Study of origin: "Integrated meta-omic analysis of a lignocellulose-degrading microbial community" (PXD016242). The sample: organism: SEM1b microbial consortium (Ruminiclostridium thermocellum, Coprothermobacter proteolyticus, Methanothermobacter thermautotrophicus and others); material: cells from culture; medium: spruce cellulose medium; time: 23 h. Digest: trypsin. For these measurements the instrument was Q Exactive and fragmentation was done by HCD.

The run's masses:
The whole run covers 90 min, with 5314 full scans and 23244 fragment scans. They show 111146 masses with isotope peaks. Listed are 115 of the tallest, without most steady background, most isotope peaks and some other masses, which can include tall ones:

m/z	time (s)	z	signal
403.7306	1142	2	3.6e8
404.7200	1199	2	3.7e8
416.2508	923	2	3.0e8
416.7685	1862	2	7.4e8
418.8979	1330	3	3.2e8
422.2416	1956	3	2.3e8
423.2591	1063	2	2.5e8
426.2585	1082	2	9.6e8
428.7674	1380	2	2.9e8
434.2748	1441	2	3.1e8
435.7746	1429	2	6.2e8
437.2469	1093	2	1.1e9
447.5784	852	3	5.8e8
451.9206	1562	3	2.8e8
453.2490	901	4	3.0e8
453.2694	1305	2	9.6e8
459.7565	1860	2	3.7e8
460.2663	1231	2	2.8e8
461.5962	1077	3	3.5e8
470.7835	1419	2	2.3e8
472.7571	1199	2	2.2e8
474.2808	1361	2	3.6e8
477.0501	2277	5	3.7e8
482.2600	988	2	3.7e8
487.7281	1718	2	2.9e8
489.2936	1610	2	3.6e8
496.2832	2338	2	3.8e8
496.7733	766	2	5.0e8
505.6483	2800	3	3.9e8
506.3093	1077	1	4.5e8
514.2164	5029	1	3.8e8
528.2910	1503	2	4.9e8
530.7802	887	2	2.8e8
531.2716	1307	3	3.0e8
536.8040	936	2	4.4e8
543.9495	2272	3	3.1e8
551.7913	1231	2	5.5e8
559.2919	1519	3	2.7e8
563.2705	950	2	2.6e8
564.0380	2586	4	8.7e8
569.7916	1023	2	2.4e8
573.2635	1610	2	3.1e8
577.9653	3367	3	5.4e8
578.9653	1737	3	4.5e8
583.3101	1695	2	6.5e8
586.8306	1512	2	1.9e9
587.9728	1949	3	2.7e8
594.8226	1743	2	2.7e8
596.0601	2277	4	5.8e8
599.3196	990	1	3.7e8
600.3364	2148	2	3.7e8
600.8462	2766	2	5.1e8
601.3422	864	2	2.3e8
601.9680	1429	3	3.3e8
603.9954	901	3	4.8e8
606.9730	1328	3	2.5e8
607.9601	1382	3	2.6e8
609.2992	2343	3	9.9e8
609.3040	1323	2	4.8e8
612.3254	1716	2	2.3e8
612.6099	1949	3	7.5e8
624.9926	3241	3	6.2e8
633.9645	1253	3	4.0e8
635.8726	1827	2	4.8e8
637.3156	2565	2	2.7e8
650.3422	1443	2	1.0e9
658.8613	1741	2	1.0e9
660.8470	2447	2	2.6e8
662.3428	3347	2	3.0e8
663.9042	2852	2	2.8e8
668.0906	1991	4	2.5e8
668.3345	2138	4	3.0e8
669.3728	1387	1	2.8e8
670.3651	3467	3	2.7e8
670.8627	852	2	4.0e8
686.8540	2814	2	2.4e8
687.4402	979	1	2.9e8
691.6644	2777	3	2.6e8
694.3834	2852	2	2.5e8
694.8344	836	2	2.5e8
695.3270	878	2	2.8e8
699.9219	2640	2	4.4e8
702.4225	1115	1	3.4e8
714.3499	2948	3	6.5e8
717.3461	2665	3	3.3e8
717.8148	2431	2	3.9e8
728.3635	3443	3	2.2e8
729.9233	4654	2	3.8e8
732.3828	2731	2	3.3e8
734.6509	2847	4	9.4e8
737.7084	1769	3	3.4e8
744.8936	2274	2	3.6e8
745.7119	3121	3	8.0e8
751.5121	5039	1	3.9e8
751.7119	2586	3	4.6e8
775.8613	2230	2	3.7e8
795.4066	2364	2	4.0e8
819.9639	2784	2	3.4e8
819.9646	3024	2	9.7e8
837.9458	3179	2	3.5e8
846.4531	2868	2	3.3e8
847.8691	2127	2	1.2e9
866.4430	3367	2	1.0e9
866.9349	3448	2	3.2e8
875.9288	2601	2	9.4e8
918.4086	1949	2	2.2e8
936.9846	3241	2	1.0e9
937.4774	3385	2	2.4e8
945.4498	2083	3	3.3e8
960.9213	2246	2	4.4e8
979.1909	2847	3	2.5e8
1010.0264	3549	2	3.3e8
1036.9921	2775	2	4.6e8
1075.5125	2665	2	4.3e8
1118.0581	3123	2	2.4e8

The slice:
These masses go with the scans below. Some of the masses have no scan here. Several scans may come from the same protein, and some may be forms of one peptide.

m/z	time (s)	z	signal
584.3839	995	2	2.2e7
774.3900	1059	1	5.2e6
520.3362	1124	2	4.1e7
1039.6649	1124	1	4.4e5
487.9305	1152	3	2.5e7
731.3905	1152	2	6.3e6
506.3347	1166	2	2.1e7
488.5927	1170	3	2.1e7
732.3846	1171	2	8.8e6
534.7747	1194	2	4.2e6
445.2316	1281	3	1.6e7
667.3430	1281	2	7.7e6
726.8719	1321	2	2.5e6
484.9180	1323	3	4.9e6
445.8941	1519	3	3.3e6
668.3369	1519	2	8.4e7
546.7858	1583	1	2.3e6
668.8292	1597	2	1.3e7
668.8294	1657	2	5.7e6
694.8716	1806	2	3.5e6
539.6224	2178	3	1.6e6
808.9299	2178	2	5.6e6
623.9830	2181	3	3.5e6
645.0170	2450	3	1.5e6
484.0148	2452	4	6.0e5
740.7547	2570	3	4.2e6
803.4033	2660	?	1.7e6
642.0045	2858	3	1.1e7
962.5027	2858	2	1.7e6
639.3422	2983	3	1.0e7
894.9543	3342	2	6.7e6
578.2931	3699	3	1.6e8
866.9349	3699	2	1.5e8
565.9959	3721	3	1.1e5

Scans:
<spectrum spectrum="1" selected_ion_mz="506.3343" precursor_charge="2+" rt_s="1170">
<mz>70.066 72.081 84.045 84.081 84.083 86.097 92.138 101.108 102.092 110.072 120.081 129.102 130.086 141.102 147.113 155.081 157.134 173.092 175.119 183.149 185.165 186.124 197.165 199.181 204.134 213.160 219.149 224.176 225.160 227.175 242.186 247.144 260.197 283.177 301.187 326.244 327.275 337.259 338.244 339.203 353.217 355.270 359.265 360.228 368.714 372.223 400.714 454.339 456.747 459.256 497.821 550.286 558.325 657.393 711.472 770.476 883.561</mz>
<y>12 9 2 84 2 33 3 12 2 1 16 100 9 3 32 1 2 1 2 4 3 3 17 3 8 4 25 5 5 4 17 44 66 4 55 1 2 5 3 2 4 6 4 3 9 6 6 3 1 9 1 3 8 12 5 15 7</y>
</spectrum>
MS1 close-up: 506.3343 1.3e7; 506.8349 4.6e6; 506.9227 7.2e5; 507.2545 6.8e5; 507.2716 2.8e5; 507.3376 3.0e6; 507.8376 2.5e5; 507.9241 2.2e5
ID: KLIVVSAPGK
Estimated probability: 99%
Protein: Aspartokinase (Cthe_1375, A3DF78, Acetivibrio thermocellus)
Annotated peaks:
immonium P 70.066
immonium V 72.081
immonium K-NH3 84.081
immonium L/I 86.097
a_1 101.108
y_1-H2O 129.102
y_1-NH3 130.086
y_1 147.113
y_2-H2O 186.124
y_2 204.134
b_2-H2O 224.176
b_2-NH3 225.160
b_2 242.186
y_3-H2O 283.177
y_3 301.187
LIV internal 326.244
a_3 327.275
b_3-H2O 337.259
b_3-NH3 338.244
b_3 355.270
y_4 372.223
b_4 454.339
y_5 459.256
precursor-NH3^2+ 497.821
y_6 558.325
y_7 657.393
b_7 711.472
y_8 770.476
y_9 883.561

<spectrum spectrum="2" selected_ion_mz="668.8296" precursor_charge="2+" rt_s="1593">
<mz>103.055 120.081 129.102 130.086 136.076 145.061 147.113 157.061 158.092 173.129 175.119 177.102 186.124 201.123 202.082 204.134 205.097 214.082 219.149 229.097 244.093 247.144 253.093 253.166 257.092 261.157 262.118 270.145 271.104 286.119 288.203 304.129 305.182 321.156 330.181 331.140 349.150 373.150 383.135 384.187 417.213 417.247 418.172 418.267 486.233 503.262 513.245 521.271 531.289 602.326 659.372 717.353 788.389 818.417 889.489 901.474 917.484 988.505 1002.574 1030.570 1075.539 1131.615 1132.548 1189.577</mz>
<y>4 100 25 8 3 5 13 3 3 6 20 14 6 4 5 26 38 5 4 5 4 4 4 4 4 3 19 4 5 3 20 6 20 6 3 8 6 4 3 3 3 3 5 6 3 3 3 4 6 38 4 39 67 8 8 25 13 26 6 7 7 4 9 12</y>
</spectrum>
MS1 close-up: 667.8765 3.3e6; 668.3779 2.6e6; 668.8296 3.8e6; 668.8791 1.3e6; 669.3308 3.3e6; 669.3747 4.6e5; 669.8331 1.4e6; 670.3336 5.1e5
ID: FGGSSLADANQ(deam)IR
Estimated probability: 95%
Protein: Aspartokinase (Cthe_1375, A3DF78, Acetivibrio thermocellus)
Annotated peaks:
immonium F 120.081
GS internal 145.061
y_1-NH3 158.092
SL-CO internal 173.129
y_1 175.119
a_2 177.102
SL internal 201.123
GGS internal 202.082
b_2 205.097
NQ(deam) internal 244.093
b_3 262.118
y_2 288.203
a_4 321.156
b_4-H2O 331.140
b_4 349.150
y_3 417.247
b_5-H2O 418.172
y_4 531.289
y_5 602.326
y_6 717.353
y_7 788.389
y_8 901.474
y_9 988.505
y_10 1075.539
y_12 1189.577

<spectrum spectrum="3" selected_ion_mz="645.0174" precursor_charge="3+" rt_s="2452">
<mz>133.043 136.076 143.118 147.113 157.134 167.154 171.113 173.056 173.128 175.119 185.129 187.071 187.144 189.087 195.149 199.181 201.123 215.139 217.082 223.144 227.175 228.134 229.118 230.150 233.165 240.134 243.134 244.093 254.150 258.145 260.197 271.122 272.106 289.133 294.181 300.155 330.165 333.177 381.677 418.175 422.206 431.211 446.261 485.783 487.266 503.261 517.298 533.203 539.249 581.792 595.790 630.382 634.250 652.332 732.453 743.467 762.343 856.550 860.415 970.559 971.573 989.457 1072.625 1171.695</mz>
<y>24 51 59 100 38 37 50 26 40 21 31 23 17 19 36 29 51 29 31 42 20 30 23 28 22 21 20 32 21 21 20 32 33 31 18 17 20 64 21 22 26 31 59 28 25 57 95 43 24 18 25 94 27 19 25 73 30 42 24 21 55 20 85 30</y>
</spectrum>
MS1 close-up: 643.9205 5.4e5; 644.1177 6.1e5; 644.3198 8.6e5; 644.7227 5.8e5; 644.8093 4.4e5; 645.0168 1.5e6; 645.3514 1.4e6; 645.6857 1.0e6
ID: C(cam)KEDTKVTDLLIALGEK
Estimated probability: 99%
Protein: Aspartokinase (Cthe_1375, A3DF78, Acetivibrio thermocellus)
Annotated peaks:
a_1 133.043
LG-CO internal 143.118
y_1 147.113
IA-CO internal 157.134
LG internal 171.113
VT-CO internal 173.128
IA internal 185.129
GE internal 187.071
DT-CO internal 189.087
LL-CO internal 199.181
VT internal 201.123
DT internal 217.082
LL internal 227.175
DL internal 229.118
TK internal 230.150
y_2-H2O 258.145
b_2-H2O 271.122
b_2-NH3 272.106
b_2 289.133
LGE internal 300.155
TDL internal 330.165
y_3 333.177
b_6^2+ 381.677
b_3 418.175
b_7-H2O^2+ 422.206
b_7^2+ 431.211
y_4 446.261
y_5 517.298
b_4 533.203
b_9^2+ 539.249
b_10^2+ 595.790
y_6 630.382
b_5 634.250
b_11^2+ 652.332
y_7 743.467
b_6 762.343
y_8 856.550
y_9 971.573
y_10 1072.625
y_11 1171.695

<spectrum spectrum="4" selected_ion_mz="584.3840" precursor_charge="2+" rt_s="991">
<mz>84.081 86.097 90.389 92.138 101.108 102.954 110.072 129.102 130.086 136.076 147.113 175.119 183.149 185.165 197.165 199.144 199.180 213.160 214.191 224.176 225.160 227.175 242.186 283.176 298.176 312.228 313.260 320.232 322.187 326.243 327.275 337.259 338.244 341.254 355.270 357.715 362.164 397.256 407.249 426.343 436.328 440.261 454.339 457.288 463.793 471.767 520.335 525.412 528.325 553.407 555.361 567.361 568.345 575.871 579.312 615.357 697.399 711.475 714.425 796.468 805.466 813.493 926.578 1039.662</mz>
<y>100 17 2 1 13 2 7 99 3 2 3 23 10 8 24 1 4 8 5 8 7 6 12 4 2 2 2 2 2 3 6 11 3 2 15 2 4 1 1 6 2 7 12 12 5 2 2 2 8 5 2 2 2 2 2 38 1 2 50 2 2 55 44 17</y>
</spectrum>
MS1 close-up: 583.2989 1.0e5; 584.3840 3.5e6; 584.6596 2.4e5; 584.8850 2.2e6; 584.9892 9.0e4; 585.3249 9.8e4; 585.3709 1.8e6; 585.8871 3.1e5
Relative to scan 1, the neutral mass is about 156.10 Da heavier. The peaks in common include that scan's b_2, b_3, b_4 and b_7. Shifted by that mass: scan 1's y_3 to 457.288 (y_4 here), y_4 to 528.325 (y_5 here), y_5 to 615.357 (y_6 here), y_6 to 714.425 (y_7 here), y_7 to 813.493 (y_8 here).
ID: KLIVVSAPGKR
Estimated probability: 99%
Protein: Aspartokinase (Cthe_1375, A3DF78, Acetivibrio thermocellus)
Annotated peaks:
immonium K-NH3 84.081
immonium L/I 86.097
a_1 101.108
y_1 175.119
IV-CO internal 185.165
VV internal 199.144
LI-CO internal 199.180
IV internal 213.160
a_2 214.191
b_2-H2O 224.176
b_2-NH3 225.160
LI internal 227.175
b_2 242.186
PGK internal 283.176
IVV internal 312.228
LIV internal 326.243
a_3 327.275
b_3-H2O 337.259
b_3-NH3 338.244
b_3 355.270
y_7^2+ 357.715
y_8^2+ 407.249
a_4 426.343
b_4-H2O 436.328
y_4-NH3 440.261
b_4 454.339
y_4 457.288
y_9^2+ 463.793
y_10^2+ 520.335
a_5 525.412
y_5 528.325
b_5 553.407
precursor-NH3^2+ 575.871
y_6 615.357
y_7-NH3 697.399
b_7 711.475
y_7 714.425
y_8-NH3 796.468
y_8 813.493
y_9 926.578
y_10 1039.662

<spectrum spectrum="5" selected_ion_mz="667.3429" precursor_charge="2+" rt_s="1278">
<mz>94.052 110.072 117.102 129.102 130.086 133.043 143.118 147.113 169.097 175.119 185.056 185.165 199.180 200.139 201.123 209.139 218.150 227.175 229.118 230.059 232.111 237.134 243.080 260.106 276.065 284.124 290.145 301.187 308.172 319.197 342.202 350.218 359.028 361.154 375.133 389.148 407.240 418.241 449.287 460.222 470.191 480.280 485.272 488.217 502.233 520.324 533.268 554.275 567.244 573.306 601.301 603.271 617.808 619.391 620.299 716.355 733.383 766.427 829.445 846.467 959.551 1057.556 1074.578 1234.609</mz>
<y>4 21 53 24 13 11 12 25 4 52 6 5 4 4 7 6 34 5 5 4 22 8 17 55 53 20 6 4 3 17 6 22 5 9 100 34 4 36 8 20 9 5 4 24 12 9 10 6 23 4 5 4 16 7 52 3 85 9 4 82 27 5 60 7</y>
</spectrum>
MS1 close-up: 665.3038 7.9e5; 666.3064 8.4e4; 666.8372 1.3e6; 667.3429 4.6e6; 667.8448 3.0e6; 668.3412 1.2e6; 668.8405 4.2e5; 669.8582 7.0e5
ID: VC(cam)DIILSDKDR
Estimated probability: 99%
Protein: Aspartokinase (Cthe_1375, A3DF78, Acetivibrio thermocellus)
Annotated peaks:
immonium C(cam) 133.043
y_1 175.119
II-CO internal 199.180
LS internal 201.123
II internal 227.175
DI internal 229.118
a_2 232.111
b_2 260.106
C(cam)D internal 276.065
y_2 290.145
DII internal 342.202
b_3 375.133
C(cam)DI internal 389.148
y_3 418.241
a_4 460.222
y_8^2+ 480.280
b_4 488.217
C(cam)DII internal 502.233
y_4 533.268
a_5 573.306
b_5 601.301
y_5-NH3 603.271
y_10^2+ 617.808
y_5 620.299
y_6-NH3 716.355
y_6 733.383
y_7-NH3 829.445
y_7 846.467
y_8 959.551
y_9-NH3 1057.556
y_9 1074.578
y_10 1234.609

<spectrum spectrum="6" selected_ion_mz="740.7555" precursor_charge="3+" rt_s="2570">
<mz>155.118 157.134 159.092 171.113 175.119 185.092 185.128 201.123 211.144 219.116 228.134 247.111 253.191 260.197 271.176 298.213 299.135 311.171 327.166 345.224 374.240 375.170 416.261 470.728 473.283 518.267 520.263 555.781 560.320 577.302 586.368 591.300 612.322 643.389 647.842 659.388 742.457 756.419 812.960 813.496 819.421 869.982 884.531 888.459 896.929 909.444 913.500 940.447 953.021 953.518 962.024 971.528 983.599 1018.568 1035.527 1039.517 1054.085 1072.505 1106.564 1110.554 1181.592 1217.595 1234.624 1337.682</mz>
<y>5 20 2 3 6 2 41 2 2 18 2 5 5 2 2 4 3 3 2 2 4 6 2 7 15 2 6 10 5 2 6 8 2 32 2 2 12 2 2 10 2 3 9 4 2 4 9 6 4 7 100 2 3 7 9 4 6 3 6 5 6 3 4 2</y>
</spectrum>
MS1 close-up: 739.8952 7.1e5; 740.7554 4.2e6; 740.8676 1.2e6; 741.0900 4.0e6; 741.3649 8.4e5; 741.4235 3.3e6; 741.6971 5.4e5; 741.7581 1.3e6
ID: IAIPSNLNREEVAAVGIGAGLR
Estimated probability: 99%
Protein: Phosphomethylpyrimidine synthase 1 (thiC1, O27586, Methanothermobacter thermautotrophicus)
Annotated peaks:
a_2 157.134
VA internal 171.113
y_1 175.119
PS internal 185.092
b_2 185.128
IP internal 211.144
NL internal 228.134
y_2-NH3 271.176
b_3 298.213
PSN internal 299.135
y_3 345.224
y_4 416.261
y_5 473.283
y_6 586.368
y_7 643.389
y_8 742.457
y_15^2+ 756.419
y_16^2+ 812.960
y_9 813.496
y_17^2+ 869.982
y_10 884.531
y_18^2+ 913.500
y_19-H2O^2+ 953.021
y_19-NH3^2+ 953.518
y_19^2+ 962.024
y_11 983.599
y_20^2+ 1018.568
y_21^2+ 1054.085

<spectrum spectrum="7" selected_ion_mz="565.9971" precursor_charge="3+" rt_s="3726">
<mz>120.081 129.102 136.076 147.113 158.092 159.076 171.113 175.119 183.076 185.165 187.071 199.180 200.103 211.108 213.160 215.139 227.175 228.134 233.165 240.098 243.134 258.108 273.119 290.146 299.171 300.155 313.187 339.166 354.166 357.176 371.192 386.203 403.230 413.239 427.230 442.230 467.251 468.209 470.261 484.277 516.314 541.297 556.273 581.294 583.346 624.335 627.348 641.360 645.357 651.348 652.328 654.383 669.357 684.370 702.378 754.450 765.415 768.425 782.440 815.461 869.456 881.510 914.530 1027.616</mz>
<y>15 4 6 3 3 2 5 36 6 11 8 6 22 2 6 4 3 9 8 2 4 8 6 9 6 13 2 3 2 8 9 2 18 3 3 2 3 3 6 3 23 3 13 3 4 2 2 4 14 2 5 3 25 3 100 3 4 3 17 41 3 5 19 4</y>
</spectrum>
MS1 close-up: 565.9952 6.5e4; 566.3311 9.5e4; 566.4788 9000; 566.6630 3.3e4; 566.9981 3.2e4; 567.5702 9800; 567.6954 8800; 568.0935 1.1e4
ID: AQVQELIVLGELIDR
Estimated probability: 99%
Protein: Phosphomethylpyrimidine synthase 1 (thiC1, O27586, Methanothermobacter thermautotrophicus)
Annotated peaks:
y_1-NH3 158.092
GE-CO internal 159.076
LG internal 171.113
y_1 175.119
b_2-NH3 183.076
IV-CO internal 185.165
GE internal 187.071
LI-CO internal 199.180
b_2 200.103
IV internal 213.160
EL-CO internal 215.139
LI internal 227.175
QV internal 228.134
QE-H2O internal 240.098
EL internal 243.134
QE internal 258.108
y_2-NH3 273.119
y_2 290.146
b_3 299.171
LGE internal 300.155
VQE-H2O internal 339.166
VQE internal 357.176
QEL internal 371.192
y_3-NH3 386.203
y_3 403.230
LGEL internal 413.239
b_4 427.230
VQEL internal 470.261
QELI internal 484.277
y_4 516.314
b_5 556.273
y_5-H2O 627.348
a_6 641.360
y_5 645.357
b_6-H2O 651.348
b_6-NH3 652.328
b_6 669.357
y_6-H2O 684.370
y_6 702.378
a_7 754.450
b_7-NH3 765.415
b_7 782.440
y_7 815.461
b_8 881.510
y_8 914.530
y_9 1027.616

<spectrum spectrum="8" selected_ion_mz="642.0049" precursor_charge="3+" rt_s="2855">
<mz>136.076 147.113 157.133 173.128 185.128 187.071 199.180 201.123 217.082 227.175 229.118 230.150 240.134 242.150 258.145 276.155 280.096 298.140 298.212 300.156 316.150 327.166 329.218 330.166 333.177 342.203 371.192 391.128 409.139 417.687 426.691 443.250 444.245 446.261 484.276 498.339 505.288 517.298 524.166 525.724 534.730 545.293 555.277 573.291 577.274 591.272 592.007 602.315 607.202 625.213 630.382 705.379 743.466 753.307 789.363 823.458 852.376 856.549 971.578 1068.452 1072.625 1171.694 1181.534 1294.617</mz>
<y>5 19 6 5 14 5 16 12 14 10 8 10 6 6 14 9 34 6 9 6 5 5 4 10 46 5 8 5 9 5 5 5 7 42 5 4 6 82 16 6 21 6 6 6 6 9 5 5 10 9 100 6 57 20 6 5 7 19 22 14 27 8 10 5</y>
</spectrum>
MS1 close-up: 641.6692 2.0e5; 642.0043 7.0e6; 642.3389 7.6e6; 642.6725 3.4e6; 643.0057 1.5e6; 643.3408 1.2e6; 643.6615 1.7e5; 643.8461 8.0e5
Compared with scan 3, this peptide measures about 9.04 Da lighter. Recurring here: scan 3's y_4, y_5, y_6, y_7, y_8, y_9, y_10 and y_11. Shifted by that mass: scan 3's b_2 to 280.096, b_3 to 409.139, b_4 to 524.166, b_5 to 625.213, b_6 to 753.307.
ID: C(triox)KEDTKVTDLLIALGEK
Estimated probability: 90%
Protein: Aspartokinase (Cthe_1375, A3DF78, Acetivibrio thermocellus)
Annotated peaks:
y_1 147.113
IA-CO internal 157.133
VT-CO internal 173.128
IA internal 185.128
GE internal 187.071
LL-CO internal 199.180
VT internal 201.123
DT internal 217.082
LL internal 227.175
DL internal 229.118
TK internal 230.150
ALG internal 242.150
y_2-H2O 258.145
y_2 276.155
b_2 280.096
LIA internal 298.212
LGE internal 300.156
y_3-NH3 316.150
TKV internal 329.218
TDL internal 330.166
y_3 333.177
DLL internal 342.203
ALGE internal 371.192
b_3-H2O 391.128
b_3 409.139
b_7-H2O^2+ 417.687
b_7^2+ 426.691
TDLL internal 443.250
DTKV internal 444.245
y_4 446.261
y_5 517.298
b_4 524.166
b_9-H2O^2+ 525.724
b_9^2+ 534.730
b_10^2+ 591.272
b_5-H2O 607.202
b_5 625.213
y_6 630.382
y_7 743.466
b_6 753.307
b_7 852.376
y_8 856.549
y_9 971.578
b_9 1068.452
y_10 1072.625
y_11 1171.694
b_10 1181.534
b_11 1294.617

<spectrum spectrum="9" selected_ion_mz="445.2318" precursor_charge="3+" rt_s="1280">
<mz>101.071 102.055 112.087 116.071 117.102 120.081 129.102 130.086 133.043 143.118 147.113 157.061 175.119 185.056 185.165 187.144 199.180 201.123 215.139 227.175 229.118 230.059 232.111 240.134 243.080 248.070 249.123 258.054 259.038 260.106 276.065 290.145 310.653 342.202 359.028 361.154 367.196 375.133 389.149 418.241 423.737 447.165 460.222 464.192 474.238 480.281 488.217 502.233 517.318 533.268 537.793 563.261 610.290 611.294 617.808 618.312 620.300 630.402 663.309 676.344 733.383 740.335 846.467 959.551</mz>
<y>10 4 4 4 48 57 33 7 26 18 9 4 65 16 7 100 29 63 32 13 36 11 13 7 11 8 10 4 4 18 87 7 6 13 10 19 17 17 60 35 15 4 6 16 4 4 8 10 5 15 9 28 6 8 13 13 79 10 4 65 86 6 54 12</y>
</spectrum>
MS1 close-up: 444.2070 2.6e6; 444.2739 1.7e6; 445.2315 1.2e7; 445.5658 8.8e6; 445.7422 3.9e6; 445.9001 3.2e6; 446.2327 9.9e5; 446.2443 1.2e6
The same neutral mass as scan 5, in a different charge state and at about the same time. The peaks in common include scan 5's y_3, y_4, y_5, y_6, y_7, y_8, y_8^2+ and y_10^2+.
ID: VC(cam)DIILSDKDR
Estimated probability: 99%
Protein: Aspartokinase (Cthe_1375, A3DF78, Acetivibrio thermocellus)
Annotated peaks:
immonium R-NH3 112.087
immonium C(cam) 133.043
y_1 175.119
a_2 232.111
b_2 260.106
y_2 290.145
y_5^2+ 310.653
DII internal 342.202
y_6^2+ 367.196
b_3 375.133
C(cam)DI internal 389.149
y_3 418.241
y_7^2+ 423.737
a_4 460.222
y_8^2+ 480.281
b_4 488.217
C(cam)DII internal 502.233
y_4 533.268
y_9^2+ 537.793
y_10^2+ 617.808
y_10^2+ isotope 618.312
y_5 620.300
y_6 733.383
y_7 846.467
y_8 959.551

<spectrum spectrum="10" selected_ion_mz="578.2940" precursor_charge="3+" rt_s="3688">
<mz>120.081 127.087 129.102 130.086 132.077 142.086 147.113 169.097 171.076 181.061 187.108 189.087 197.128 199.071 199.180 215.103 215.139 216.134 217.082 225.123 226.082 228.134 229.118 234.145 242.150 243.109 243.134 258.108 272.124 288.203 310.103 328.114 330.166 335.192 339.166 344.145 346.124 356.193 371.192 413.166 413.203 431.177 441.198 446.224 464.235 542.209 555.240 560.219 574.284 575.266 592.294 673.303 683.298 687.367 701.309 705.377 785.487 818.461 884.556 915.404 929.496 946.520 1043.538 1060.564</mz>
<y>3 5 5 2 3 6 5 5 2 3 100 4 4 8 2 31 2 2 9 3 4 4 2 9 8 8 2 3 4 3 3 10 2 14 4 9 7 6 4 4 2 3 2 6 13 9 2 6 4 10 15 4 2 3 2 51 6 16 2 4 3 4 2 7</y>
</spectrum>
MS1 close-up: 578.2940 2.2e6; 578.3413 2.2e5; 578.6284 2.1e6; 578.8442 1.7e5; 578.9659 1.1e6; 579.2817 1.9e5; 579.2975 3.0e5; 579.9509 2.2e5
ID: DVESQ(deam)INQILQETSK
Estimated probability: 99%
Protein: Extracellular solute-binding protein family 1 (Cthe_1020, A3DE73, Acetivibrio thermocellus)
Annotated peaks:
y_1-H2O 129.102
y_1-NH3 130.086
y_1 147.113
TS-H2O internal 171.076
a_2 187.108
TS internal 189.087
ES-H2O internal 199.071
b_2 215.103
Q(deam)I-CO internal 215.139
y_2-H2O 216.134
ES internal 217.082
IN internal 228.134
VE internal 229.118
y_2 234.145
QI internal 242.150
NQ internal 243.109
Q(deam)I internal 243.134
QE internal 258.108
ESQ(deam)-H2O internal 328.114
SQ(deam)I internal 330.166
y_3 335.192
b_3 344.145
ESQ(deam) internal 346.124
INQ internal 356.193
LQE internal 371.192
b_4-H2O 413.166
b_4 431.177
y_4-H2O 446.224
y_4 464.235
b_5-H2O 542.209
b_5 560.219
y_5-H2O 574.284
y_5-NH3 575.266
y_5 592.294
b_6 673.303
y_6-H2O 687.367
y_6 705.377
y_7 818.461
b_8 915.404
y_8-NH3 929.496
y_8 946.520
y_9-NH3 1043.538
y_9 1060.564

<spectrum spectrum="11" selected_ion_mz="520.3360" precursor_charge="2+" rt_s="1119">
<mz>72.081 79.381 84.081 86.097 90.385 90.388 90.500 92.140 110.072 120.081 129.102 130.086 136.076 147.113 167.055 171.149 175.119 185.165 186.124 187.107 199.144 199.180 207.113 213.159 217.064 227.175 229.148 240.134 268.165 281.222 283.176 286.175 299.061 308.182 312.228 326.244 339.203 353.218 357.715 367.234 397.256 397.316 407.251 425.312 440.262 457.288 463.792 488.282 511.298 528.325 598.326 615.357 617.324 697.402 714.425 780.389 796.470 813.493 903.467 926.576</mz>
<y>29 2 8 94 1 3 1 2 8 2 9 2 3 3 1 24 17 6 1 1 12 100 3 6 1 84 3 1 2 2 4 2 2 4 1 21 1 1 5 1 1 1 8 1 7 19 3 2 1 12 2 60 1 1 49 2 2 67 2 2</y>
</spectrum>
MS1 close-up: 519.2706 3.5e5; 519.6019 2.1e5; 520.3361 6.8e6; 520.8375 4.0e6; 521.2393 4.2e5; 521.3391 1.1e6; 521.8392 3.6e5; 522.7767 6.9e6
Compared with scan 4, the neutral mass is about 128.10 Da lighter. Recurring here: scan 4's y_5, y_6, y_7, y_7^2+, y_8, y_8^2+, y_9 and y_9^2+. Moved by the same mass: that scan's b_3 to 227.175 (b_2 here), b_4 to 326.244 (b_3 here), b_5 to 425.312 (b_4 here).
ID: LIVVSAPGKR
Estimated probability: 99%
Protein: Aspartokinase (Cthe_1375, A3DF78, Acetivibrio thermocellus)
Annotated peaks:
immonium V 72.081
immonium K-NH3 84.081
immonium L/I 86.097
VV-CO internal 171.149
y_1 175.119
IV-CO internal 185.165
GK internal 186.124
VS internal 187.107
VV internal 199.144
a_2 199.180
IV internal 213.159
b_2 227.175
VVS-H2O internal 268.165
PGK internal 283.176
VVS internal 286.175
y_6^2+ 308.182
IVV internal 312.228
b_3 326.244
y_7^2+ 357.715
a_4 397.316
y_8^2+ 407.251
b_4 425.312
y_4-NH3 440.262
y_4 457.288
y_9^2+ 463.792
y_5-NH3 511.298
y_5 528.325
y_6-NH3 598.326
y_6 615.357
y_7-NH3 697.402
y_7 714.425
y_8-NH3 796.470
y_8 813.493
y_9 926.576

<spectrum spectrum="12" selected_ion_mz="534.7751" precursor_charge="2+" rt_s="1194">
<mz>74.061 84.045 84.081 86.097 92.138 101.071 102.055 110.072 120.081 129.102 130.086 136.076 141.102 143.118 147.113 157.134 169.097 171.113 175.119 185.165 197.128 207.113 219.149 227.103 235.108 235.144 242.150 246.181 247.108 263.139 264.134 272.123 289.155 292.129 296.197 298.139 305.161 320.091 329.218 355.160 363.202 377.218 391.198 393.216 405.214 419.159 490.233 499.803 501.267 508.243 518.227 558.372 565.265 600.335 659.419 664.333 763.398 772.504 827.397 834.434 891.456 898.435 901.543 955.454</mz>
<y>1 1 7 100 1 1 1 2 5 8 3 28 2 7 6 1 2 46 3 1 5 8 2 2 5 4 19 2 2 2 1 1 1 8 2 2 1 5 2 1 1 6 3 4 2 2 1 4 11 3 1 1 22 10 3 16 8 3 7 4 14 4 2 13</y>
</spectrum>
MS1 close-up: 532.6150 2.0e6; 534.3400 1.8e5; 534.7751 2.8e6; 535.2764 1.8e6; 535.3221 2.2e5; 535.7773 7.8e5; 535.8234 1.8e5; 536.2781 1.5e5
ID: IGAYVGDM(ox)VK
Estimated probability: 99%
Protein: Phosphomethylpyrimidine synthase 1 (thiC1, O27586, Methanothermobacter thermautotrophicus)
Annotated peaks:
immonium K-NH3 84.081
immonium L/I 86.097
y_1-H2O 129.102
y_1-NH3 130.086
immonium Y 136.076
a_2 143.118
y_1 147.113
b_2 171.113
AY-CO internal 207.113
AY internal 235.108
YV-CO internal 235.144
b_3 242.150
y_2 246.181
YV internal 263.139
VGD internal 272.123
GAY internal 292.129
GDM(ox) internal 320.091
y_3-CH4SO 329.218
a_4 377.218
GAYV internal 391.198
y_3 393.216
b_4 405.214
VGDM(ox) internal 419.159
y_4-H2O 490.233
y_5-CH4SO 501.267
y_4 508.243
y_5 565.265
y_6-CH4SO 600.335
y_6 664.333
y_7-CH4SO 763.398
y_7 827.397
y_8-CH4SO 834.434
y_9-CH4SO 891.456
y_8 898.435
y_9 955.454

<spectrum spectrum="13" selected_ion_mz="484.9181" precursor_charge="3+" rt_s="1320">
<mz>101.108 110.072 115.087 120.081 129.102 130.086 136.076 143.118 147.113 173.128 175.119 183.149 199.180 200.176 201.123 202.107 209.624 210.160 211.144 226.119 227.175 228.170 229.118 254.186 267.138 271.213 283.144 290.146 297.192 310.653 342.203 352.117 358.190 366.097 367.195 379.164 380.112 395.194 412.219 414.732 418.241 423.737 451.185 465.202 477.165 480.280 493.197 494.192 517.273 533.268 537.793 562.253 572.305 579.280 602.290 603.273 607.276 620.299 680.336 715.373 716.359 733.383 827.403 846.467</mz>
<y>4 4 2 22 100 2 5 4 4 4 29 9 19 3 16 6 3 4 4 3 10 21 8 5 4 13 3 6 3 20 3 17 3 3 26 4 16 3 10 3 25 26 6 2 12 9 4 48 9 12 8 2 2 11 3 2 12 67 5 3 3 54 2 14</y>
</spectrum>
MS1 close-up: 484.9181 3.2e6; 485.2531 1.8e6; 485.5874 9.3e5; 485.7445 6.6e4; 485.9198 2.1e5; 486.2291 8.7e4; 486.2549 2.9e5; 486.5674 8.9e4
Against scan 9, this peptide measures about 119.06 Da heavier. Recurring here: scan 9's y_5, y_5^2+, y_6, y_6^2+, y_7, y_7^2+, y_8^2+ and y_9^2+. Moved by the same mass: scan 9's b_2 to 379.164 (b_3 here), b_3 to 494.192 (b_4 here), b_4 to 607.276 (b_5 here).
ID: KVC(triox)DIILSDKDR
Estimated probability: 90%
Protein: Aspartokinase (Cthe_1375, A3DF78, Acetivibrio thermocellus)
Annotated peaks:
a_1 101.108
LS-CO internal 173.128
y_1 175.119
II-CO internal 199.180
a_2 200.176
LS internal 201.123
y_3^2+ 209.624
b_2-H2O 210.160
b_2-NH3 211.144
II internal 227.175
b_2 228.170
DI internal 229.118
y_4^2+ 267.138
y_2 290.146
y_5^2+ 310.653
DII internal 342.203
y_6-H2O^2+ 358.190
VC(triox)D internal 366.097
y_6^2+ 367.195
b_3 379.164
C(triox)DI internal 380.112
y_7-H2O^2+ 414.732
y_3 418.241
y_7^2+ 423.737
b_4-NH3 477.165
y_8^2+ 480.280
C(triox)DII internal 493.197
b_4 494.192
y_4 533.268
y_9^2+ 537.793
a_5 579.280
y_5-H2O 602.290
y_5-NH3 603.273
b_5 607.276
y_5 620.299
y_6-H2O 715.373
y_6-NH3 716.359
y_6 733.383
y_7 846.467

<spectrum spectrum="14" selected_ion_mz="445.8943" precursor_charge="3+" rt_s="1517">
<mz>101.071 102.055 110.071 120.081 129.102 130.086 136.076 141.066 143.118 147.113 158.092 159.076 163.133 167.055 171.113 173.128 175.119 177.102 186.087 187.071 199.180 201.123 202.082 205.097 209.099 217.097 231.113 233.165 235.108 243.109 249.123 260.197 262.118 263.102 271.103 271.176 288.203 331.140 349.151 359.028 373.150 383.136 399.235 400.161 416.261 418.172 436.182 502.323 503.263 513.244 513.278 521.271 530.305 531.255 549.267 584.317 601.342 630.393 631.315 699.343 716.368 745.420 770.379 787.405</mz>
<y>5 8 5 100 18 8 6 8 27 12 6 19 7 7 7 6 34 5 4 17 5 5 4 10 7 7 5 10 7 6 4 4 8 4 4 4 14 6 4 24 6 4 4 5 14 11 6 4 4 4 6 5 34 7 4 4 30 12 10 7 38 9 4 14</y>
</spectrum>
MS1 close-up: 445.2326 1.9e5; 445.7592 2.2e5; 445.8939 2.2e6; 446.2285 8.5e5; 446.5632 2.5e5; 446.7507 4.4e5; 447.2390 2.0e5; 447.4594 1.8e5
Relative to scan 2, the neutral mass is about 0.98 Da lighter. The peaks in common include that scan's b_2, b_3, b_4, y_1 and y_2. Shifted by that mass: scan 2's y_3 to 416.261, y_4 to 530.305, y_5 to 601.342, y_6 to 716.368, y_7 to 787.405.
ID: FGGSSLADANQIR
Estimated probability: 99%
Protein: Aspartokinase (Cthe_1375, A3DF78, Acetivibrio thermocellus)
Annotated peaks:
immonium Q 101.071
immonium F 120.081
y_1-NH3 158.092
AD-CO internal 159.076
SL-CO internal 173.128
y_1 175.119
a_2 177.102
AN internal 186.087
AD internal 187.071
SL internal 201.123
GGS internal 202.082
b_2 205.097
NQ internal 243.109
b_3 262.118
y_2-NH3 271.176
y_2 288.203
b_4-H2O 331.140
b_4 349.151
y_3-NH3 399.235
y_3 416.261
b_5-H2O 418.172
b_5 436.182
y_4-NH3 513.278
a_6 521.271
y_4 530.305
b_6-H2O 531.255
b_6 549.267
y_5-NH3 584.317
y_5 601.342
y_6-NH3 699.343
y_6 716.368
y_7-NH3 770.379
y_7 787.405

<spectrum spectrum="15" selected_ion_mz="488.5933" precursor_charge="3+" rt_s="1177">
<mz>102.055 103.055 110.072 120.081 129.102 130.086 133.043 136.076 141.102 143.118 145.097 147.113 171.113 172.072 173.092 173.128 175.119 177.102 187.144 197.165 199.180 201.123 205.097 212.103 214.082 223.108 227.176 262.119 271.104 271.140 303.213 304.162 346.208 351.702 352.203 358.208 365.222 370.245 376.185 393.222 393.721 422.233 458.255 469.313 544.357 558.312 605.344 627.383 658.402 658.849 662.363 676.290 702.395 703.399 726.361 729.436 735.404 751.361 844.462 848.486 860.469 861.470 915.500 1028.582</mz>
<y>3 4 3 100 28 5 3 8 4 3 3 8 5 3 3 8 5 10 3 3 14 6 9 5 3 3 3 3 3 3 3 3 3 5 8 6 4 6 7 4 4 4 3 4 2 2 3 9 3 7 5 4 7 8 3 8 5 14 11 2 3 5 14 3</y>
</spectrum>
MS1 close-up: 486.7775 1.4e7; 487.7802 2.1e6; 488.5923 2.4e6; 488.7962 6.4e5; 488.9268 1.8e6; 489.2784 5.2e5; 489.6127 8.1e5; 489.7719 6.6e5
Relative to scan 14, the neutral mass is about 128.10 Da heavier. Shared peaks include scan 14's b_2 and b_3. Shifted by that mass: that scan's y_1 to 303.213 (y_2 here), y_3 to 544.357 (y_4 here), y_4 to 658.402 (y_5 here), y_5 to 729.436 (y_6 here), y_6 to 844.462 (y_7 here).
ID: FGGSSLADANQIRK
Estimated probability: 99%
Protein: Aspartokinase (Cthe_1375, A3DF78, Acetivibrio thermocellus)
Annotated peaks:
immonium F 120.081
y_1-H2O 129.102
y_1-NH3 130.086
y_1 147.113
SL-CO internal 173.128
a_2 177.102
SL internal 201.123
b_2 205.097
b_3 262.119
y_2 303.213
y_6^2+ 365.222
y_8^2+ 458.255
y_4 544.357
y_10^2+ 558.312
y_5 658.402
y_13^2+ 658.849
y_6 729.436
y_7 844.462
y_8 915.500
y_9 1028.582

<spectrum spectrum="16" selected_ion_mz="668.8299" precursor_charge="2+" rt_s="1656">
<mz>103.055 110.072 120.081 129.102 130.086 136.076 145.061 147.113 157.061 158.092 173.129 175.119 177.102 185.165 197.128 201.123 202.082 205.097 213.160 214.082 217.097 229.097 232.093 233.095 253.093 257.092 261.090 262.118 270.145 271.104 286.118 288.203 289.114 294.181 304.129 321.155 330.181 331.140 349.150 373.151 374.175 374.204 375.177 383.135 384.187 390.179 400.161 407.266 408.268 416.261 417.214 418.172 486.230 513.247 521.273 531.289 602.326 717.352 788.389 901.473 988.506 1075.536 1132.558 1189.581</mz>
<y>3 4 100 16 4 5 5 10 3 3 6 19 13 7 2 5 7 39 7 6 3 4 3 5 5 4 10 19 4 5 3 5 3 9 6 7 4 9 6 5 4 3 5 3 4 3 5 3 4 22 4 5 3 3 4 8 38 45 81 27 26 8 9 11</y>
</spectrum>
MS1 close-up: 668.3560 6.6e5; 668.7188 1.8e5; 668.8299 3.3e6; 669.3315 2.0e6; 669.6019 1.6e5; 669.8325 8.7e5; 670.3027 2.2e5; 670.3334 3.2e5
Same precursor as scan 2. A modification may sit on another residue here, which would move the fragments between the two sites. The peaks in common include scan 2's y_4, y_5, y_6, y_7, y_8, y_9, y_10 and y_12.
ID: FGGSSLADAN(deam)QIR
Estimated probability: 95%
Protein: Aspartokinase (Cthe_1375, A3DF78, Acetivibrio thermocellus)
Annotated peaks:
immonium F 120.081
GS internal 145.061
y_1-NH3 158.092
SL-CO internal 173.129
y_1 175.119
a_2 177.102
SL internal 201.123
GGS internal 202.082
b_2 205.097
GSS-H2O internal 214.082
GSS internal 232.093
b_3 262.118
y_2 288.203
GGSS internal 289.114
a_4 321.155
b_4-H2O 331.140
b_4 349.150
y_3 416.261
b_5-H2O 418.172
y_4 531.289
y_5 602.326
y_6 717.352
y_7 788.389
y_8 901.473
y_9 988.506
y_10 1075.536
y_11 1132.558
y_12 1189.581

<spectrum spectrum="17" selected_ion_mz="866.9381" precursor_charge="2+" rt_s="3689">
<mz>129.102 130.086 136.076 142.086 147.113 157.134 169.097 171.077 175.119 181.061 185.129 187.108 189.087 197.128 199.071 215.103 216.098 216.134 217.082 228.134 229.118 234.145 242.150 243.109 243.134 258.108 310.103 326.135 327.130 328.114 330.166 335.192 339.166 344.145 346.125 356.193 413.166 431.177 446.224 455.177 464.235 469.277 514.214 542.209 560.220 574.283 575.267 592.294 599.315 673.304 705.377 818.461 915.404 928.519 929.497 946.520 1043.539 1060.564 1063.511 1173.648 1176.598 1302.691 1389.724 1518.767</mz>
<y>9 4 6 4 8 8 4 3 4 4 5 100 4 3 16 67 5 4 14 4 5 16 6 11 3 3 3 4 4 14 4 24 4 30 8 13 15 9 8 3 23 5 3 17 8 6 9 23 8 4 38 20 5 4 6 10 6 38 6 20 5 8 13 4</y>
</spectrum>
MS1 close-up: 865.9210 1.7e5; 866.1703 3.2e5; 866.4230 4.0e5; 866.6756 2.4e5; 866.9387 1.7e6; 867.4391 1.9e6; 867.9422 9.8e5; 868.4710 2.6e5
Same neutral mass as scan 10, at another charge and at about the same time. The peaks in common include scan 10's y_2, y_3, y_4, y_5, y_6, y_7, y_8 and y_9.
ID: DVESQ(deam)INQILQETSK
Estimated probability: 99%
Protein: Extracellular solute-binding protein family 1 (Cthe_1020, A3DE73, Acetivibrio thermocellus)
Annotated peaks:
y_1-H2O 129.102
y_1-NH3 130.086
y_1 147.113
TS-H2O internal 171.077
a_2 187.108
TS internal 189.087
ES-H2O internal 199.071
b_2 215.103
y_2-H2O 216.134
ES internal 217.082
IN internal 228.134
VE internal 229.118
y_2 234.145
QI internal 242.150
NQ internal 243.109
Q(deam)I internal 243.134
QE internal 258.108
b_3-H2O 326.135
ESQ(deam)-H2O internal 328.114
SQ(deam)I internal 330.166
y_3 335.192
b_3 344.145
ESQ(deam) internal 346.125
INQ internal 356.193
b_4-H2O 413.166
b_4 431.177
y_4-H2O 446.224
y_4 464.235
INQI internal 469.277
b_5-H2O 542.209
b_5 560.220
y_5-H2O 574.283
y_5-NH3 575.267
y_5 592.294
b_6 673.304
y_6 705.377
y_7 818.461
b_8 915.404
y_8-NH3 929.497
y_8 946.520
y_9-NH3 1043.539
y_9 1060.564
y_10 1173.648
y_11 1302.691
y_12 1389.724
y_13 1518.767

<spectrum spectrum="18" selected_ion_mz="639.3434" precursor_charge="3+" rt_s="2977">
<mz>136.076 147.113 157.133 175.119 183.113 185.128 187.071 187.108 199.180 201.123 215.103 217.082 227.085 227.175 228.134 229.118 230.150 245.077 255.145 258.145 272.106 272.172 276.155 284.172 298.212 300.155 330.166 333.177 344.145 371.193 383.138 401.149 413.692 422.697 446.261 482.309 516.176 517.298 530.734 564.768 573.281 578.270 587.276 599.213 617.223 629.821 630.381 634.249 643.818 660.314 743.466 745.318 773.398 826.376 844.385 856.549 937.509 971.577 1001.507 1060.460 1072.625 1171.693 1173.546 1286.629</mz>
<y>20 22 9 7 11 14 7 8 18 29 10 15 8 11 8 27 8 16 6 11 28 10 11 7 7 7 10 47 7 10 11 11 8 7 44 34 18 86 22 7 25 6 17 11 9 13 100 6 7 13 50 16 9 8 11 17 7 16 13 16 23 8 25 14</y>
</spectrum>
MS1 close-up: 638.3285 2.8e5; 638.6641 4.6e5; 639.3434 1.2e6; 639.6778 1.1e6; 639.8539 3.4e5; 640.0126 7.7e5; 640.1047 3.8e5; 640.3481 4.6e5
Against scan 3, the neutral mass is about 17.02 Da lighter. Shared peaks include that scan's y_4, y_5, y_6, y_7, y_8, y_9, y_10 and y_11. Shifted by that mass: that scan's b_2 to 272.106, b_3 to 401.149, b_4 to 516.176, b_5 to 617.223, b_6 to 745.318.
ID: C(pyrocam)KEDTKVTDLLIALGEK
Estimated probability: 75%
Protein: Aspartokinase (Cthe_1375, A3DF78, Acetivibrio thermocellus), if the peptide is right
Annotated peaks:
y_1 147.113
IA-CO internal 157.133
VT-H2O internal 183.113
IA internal 185.128
GE internal 187.071
LL-CO internal 199.180
VT internal 201.123
DT internal 217.082
LL internal 227.175
DL internal 229.118
TK internal 230.150
ED internal 245.077
y_2-H2O 258.145
b_2 272.106
y_2 276.155
LIA internal 298.212
LGE internal 300.155
TDL internal 330.166
y_3 333.177
ALGE internal 371.193
b_3-H2O 383.138
b_3 401.149
b_7-H2O^2+ 413.692
b_7^2+ 422.697
y_4 446.261
b_4 516.176
y_5 517.298
b_9^2+ 530.734
b_10-H2O^2+ 578.270
b_10^2+ 587.276
b_5-H2O 599.213
b_5 617.223
y_6 630.381
b_11^2+ 643.818
y_7 743.466
b_6 745.318
b_7-H2O 826.376
b_7 844.385
y_8 856.549
y_9 971.577
b_9 1060.460
y_10 1072.625
y_11 1171.693
b_10 1173.546
b_11 1286.629

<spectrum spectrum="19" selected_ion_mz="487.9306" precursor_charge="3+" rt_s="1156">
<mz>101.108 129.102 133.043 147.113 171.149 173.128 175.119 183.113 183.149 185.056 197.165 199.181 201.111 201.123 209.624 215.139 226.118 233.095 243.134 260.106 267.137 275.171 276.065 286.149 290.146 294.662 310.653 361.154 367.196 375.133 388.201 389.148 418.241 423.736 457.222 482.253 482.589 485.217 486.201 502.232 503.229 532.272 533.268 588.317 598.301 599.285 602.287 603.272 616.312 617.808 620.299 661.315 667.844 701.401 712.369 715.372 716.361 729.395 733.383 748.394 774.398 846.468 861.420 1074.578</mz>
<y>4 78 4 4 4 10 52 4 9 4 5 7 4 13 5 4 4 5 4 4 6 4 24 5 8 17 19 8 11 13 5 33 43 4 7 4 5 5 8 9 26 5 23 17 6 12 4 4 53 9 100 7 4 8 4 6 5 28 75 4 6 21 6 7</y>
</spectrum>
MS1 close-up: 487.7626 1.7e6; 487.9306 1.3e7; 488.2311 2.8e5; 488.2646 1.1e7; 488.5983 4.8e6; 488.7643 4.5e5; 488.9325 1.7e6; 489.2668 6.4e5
Compared with scan 13, this peptide measures about 9.04 Da heavier. Recurring here: that scan's y_4, y_4^2+, y_5, y_5^2+, y_6, y_6^2+, y_7 and y_7^2+. Shifted by that mass: scan 13's b_3 to 388.201, b_4 to 503.229, b_5 to 616.312.
ID: KVC(cam)DIILSDKDR
Estimated probability: 99%
Protein: Aspartokinase (Cthe_1375, A3DF78, Acetivibrio thermocellus)
Annotated peaks:
a_1 101.108
immonium C(cam) 133.043
LS-CO internal 173.128
y_1 175.119
LS-H2O internal 183.113
y_3-NH3^2+ 201.111
LS internal 201.123
y_3^2+ 209.624
VC(cam) internal 260.106
y_4^2+ 267.137
C(cam)D internal 276.065
y_2 290.146
y_5^2+ 310.653
y_6^2+ 367.196
VC(cam)D internal 375.133
b_3 388.201
C(cam)DI internal 389.148
y_3 418.241
y_7^2+ 423.736
precursor-NH3^3+ 482.253
precursor-NH3^3+ isotope 482.589
b_4-H2O 485.217
b_4-NH3 486.201
C(cam)DII internal 502.232
b_4 503.229
y_4 533.268
a_5 588.317
b_5-H2O 598.301
b_5-NH3 599.285
y_5-H2O 602.287
y_5-NH3 603.272
b_5 616.312
y_10^2+ 617.808
y_5 620.299
a_6 701.401
b_6-NH3 712.369
y_6-H2O 715.372
y_6-NH3 716.361
b_6 729.395
y_6 733.383
y_7 846.468
y_9 1074.578

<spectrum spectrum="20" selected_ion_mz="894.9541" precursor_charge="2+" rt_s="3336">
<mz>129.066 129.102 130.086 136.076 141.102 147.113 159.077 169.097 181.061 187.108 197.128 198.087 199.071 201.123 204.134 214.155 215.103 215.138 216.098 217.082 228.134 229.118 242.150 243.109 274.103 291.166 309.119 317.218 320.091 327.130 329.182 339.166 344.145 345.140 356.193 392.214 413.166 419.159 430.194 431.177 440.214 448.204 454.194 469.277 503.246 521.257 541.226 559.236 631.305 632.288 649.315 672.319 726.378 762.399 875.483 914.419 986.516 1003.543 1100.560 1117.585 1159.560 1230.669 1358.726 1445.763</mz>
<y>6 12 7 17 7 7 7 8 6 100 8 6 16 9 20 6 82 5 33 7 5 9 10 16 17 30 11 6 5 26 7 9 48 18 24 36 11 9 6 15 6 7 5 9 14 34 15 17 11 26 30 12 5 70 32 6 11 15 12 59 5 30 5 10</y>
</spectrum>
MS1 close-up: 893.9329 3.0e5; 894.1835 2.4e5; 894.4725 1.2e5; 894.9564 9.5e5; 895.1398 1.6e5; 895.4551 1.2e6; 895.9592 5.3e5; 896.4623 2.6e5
ID: no confident match

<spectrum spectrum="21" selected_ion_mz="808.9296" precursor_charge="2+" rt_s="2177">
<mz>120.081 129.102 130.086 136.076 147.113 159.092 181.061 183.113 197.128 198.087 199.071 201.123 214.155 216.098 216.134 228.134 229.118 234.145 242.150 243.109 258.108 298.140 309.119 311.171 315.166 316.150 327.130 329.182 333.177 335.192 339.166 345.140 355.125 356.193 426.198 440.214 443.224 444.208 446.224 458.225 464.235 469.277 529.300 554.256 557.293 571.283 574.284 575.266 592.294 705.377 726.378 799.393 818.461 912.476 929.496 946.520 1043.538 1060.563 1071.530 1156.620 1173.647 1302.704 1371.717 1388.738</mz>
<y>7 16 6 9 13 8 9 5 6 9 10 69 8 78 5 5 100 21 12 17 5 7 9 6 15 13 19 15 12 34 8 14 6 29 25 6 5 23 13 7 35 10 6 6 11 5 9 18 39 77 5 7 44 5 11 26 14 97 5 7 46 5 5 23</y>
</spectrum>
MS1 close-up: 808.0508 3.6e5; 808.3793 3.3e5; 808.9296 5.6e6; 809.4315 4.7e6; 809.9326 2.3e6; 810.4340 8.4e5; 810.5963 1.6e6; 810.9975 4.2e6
Relative to scan 10, this peptide measures about 116.02 Da lighter. Shared peaks include scan 10's y_2, y_3, y_4, y_5, y_6, y_7, y_8 and y_9. Moved by the same mass: that scan's b_5 to 444.208 (b_4 here), b_6 to 557.293 (b_5 here), b_8 to 799.393 (b_7 here).
ID: VESQINQILQETSK
Estimated probability: 99%
Protein: Extracellular solute-binding protein family 1 (Cthe_1020, A3DE73, Acetivibrio thermocellus)
Annotated peaks:
y_1-H2O 129.102
y_1-NH3 130.086
y_1 147.113
SQ-H2O internal 198.087
a_2 201.123
QI-CO internal 214.155
SQ internal 216.098
y_2-H2O 216.134
IN internal 228.134
b_2 229.118
y_2 234.145
QI internal 242.150
NQ internal 243.109
QE internal 258.108
b_3-H2O 298.140
SQI-H2O internal 311.171
b_3 316.150
ESQ-H2O internal 327.130
SQI internal 329.182
y_3 335.192
ESQ internal 345.140
QIN internal 356.193
b_4-H2O 426.198
SQIN internal 443.224
b_4 444.208
y_4-H2O 446.224
ESQI internal 458.225
y_4 464.235
INQI internal 469.277
a_5 529.300
b_5 557.293
y_5-H2O 574.284
y_5-NH3 575.266
y_5 592.294
y_6 705.377
b_7 799.393
y_7 818.461
b_8 912.476
y_8-NH3 929.496
y_8 946.520
y_9-NH3 1043.538
y_9 1060.563
y_10-NH3 1156.620
y_10 1173.647
y_12-NH3 1371.717
y_12 1388.738

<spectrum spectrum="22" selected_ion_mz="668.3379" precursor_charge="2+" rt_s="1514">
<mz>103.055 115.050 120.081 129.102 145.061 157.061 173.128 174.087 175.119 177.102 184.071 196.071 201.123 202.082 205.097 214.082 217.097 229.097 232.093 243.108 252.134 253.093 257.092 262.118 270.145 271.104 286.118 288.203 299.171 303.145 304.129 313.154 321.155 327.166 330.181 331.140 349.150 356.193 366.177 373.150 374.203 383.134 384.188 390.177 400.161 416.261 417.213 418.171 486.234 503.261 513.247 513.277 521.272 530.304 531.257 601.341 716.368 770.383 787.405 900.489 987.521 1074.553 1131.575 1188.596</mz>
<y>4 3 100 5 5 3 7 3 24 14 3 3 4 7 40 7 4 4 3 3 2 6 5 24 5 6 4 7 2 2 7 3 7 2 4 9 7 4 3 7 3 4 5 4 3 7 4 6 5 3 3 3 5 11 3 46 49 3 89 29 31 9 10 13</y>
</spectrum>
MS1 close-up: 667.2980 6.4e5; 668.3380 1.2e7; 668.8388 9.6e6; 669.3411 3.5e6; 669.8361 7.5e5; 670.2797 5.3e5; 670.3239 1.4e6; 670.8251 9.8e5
The same neutral mass as scan 14, in a different charge state and at about the same time. The peaks in common include scan 14's b_4, y_1, y_2, y_3, y_4, y_5, y_6 and y_7.
ID: FGGSSLADANQIR
Estimated probability: 99%
Protein: Aspartokinase (Cthe_1375, A3DF78, Acetivibrio thermocellus)
Annotated peaks:
GG internal 115.050
immonium F 120.081
GS internal 145.061
SL-CO internal 173.128
y_1 175.119
a_2 177.102
GGS-H2O internal 184.071
SL internal 201.123
GGS internal 202.082
b_2 205.097
GSS-H2O internal 214.082
GSS internal 232.093
NQ internal 243.108
b_3 262.118
y_2 288.203
a_4 321.155
b_4-H2O 331.140
b_4 349.150
NQI internal 356.193
y_3 416.261
b_5-H2O 418.171
y_4-NH3 513.277
y_4 530.304
b_6-H2O 531.257
y_5 601.341
y_6 716.368
y_7-NH3 770.383
y_7 787.405
y_8 900.489
y_9 987.521
y_10 1074.553
y_11 1131.575
y_12 1188.596

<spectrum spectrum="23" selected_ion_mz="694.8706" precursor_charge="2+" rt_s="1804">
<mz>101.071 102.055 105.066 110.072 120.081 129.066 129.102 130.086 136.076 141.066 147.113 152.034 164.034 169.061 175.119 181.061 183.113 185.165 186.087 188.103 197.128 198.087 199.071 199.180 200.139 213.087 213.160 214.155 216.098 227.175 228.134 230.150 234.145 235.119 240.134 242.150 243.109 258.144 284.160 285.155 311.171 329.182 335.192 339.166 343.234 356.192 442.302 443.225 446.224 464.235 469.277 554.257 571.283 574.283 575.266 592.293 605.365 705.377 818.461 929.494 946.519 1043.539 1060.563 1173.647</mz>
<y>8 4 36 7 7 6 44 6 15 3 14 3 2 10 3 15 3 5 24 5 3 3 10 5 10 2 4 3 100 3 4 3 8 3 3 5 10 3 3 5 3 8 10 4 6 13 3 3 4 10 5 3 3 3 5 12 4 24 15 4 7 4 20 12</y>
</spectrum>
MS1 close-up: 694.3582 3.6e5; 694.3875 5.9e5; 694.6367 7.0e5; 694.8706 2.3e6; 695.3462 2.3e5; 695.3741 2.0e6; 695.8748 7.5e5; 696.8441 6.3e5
Compared with scan 21, this peptide measures about 228.12 Da lighter. Shared peaks include scan 21's y_3, y_4, y_5, y_6, y_7, y_8, y_9 and y_10. Moved by the same mass: scan 21's b_4 to 216.098 (b_2 here), b_5 to 329.182 (b_3 here), b_7 to 571.283 (b_5 here).
ID: SQINQILQETSK
Estimated probability: 99%
Protein: Extracellular solute-binding protein family 1 (Cthe_1020, A3DE73, Acetivibrio thermocellus)
Annotated peaks:
immonium Q 101.071
immonium E 102.055
y_1-H2O 129.102
y_1-NH3 130.086
y_1 147.113
a_2 188.103
b_2-H2O 198.087
b_2-NH3 199.071
IL-CO internal 199.180
IN-CO internal 200.139
QI-CO internal 214.155
b_2 216.098
IL internal 227.175
IN internal 228.134
y_2 234.145
QI internal 242.150
NQ internal 243.109
b_3-H2O 311.171
b_3 329.182
y_3 335.192
QIN internal 356.192
b_4 443.225
y_4-H2O 446.224
y_4 464.235
INQI internal 469.277
b_5-NH3 554.257
b_5 571.283
y_5-H2O 574.283
y_5-NH3 575.266
y_5 592.293
y_6 705.377
y_7 818.461
y_8-NH3 929.494
y_8 946.519
y_9-NH3 1043.539
y_9 1060.563
y_10 1173.647

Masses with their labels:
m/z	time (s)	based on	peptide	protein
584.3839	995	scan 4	KLIVVSAPGKR	Aspartokinase (A3DF78)
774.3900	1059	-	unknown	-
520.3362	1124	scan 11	LIVVSAPGKR	Aspartokinase (A3DF78)
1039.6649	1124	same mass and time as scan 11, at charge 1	LIVVSAPGKR	Aspartokinase (A3DF78)
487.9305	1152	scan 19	KVC(cam)DIILSDKDR	Aspartokinase (A3DF78)
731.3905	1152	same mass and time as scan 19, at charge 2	KVC(cam)DIILSDKDR	Aspartokinase (A3DF78)
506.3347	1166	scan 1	KLIVVSAPGK	Aspartokinase (A3DF78)
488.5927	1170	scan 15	FGGSSLADANQIRK	Aspartokinase (A3DF78)
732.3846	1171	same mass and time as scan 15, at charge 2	FGGSSLADANQIRK	Aspartokinase (A3DF78)
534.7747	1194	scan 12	IGAYVGDM(ox)VK	thiC1
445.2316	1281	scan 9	VC(cam)DIILSDKDR	Aspartokinase (A3DF78)
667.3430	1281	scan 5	VC(cam)DIILSDKDR	Aspartokinase (A3DF78)
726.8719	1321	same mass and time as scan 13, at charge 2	KVC(triox)DIILSDKDR	Aspartokinase (A3DF78)
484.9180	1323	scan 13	KVC(triox)DIILSDKDR	Aspartokinase (A3DF78)
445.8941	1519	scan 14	FGGSSLADANQIR	Aspartokinase (A3DF78)
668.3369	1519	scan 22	FGGSSLADANQIR	Aspartokinase (A3DF78)
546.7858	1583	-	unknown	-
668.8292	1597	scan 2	FGGSSLADANQ(deam)IR	Aspartokinase (A3DF78)
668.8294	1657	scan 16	FGGSSLADAN(deam)QIR	Aspartokinase (A3DF78)
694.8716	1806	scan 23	SQINQILQETSK	Extracellular solute-binding protein family 1 (A3DE73)
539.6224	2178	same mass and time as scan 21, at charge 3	VESQINQILQETSK	Extracellular solute-binding protein family 1 (A3DE73)
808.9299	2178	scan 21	VESQINQILQETSK	Extracellular solute-binding protein family 1 (A3DE73)
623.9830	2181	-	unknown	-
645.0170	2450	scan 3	C(cam)KEDTKVTDLLIALGEK	Aspartokinase (A3DF78)
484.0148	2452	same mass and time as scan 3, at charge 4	C(cam)KEDTKVTDLLIALGEK	Aspartokinase (A3DF78)
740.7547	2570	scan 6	IAIPSNLNREEVAAVGIGAGLR	thiC1
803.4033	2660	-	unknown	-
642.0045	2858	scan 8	C(triox)KEDTKVTDLLIALGEK	Aspartokinase (A3DF78)
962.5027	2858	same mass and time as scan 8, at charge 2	C(triox)KEDTKVTDLLIALGEK	Aspartokinase (A3DF78)
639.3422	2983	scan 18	C(pyrocam)KEDTKVTDLLIALGEK (uncertain)	Aspartokinase (A3DF78), if the peptide is right
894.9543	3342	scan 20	unknown	-
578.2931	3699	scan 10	DVESQ(deam)INQILQETSK	Extracellular solute-binding protein family 1 (A3DE73)
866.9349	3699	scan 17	DVESQ(deam)INQILQETSK	Extracellular solute-binding protein family 1 (A3DE73)
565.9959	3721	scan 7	AQVQELIVLGELIDR	thiC1

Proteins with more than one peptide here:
- Scans 1, 2, 3, 4, 5, 8, 9, 11, 13, 14, 15, 16, 19 and 22: 8 peptides of Aspartokinase (Cthe_1375, A3DF78, Acetivibrio thermocellus). These scans cover residues 6-58 of its 449 residues. Scan 18 may belong here too.
- Scans 6, 7 and 12: 3 peptides of Phosphomethylpyrimidine synthase 1 (thiC1, O27586, Methanothermobacter thermautotrophicus). These scans cover residues 39-60, 240-254 and 351-360 of its 433 residues.
- Scans 10, 17, 21 and 23: 3 peptides of Extracellular solute-binding protein family 1 (Cthe_1020, A3DE73, Acetivibrio thermocellus). These scans cover residues 445-459 of its 459 residues.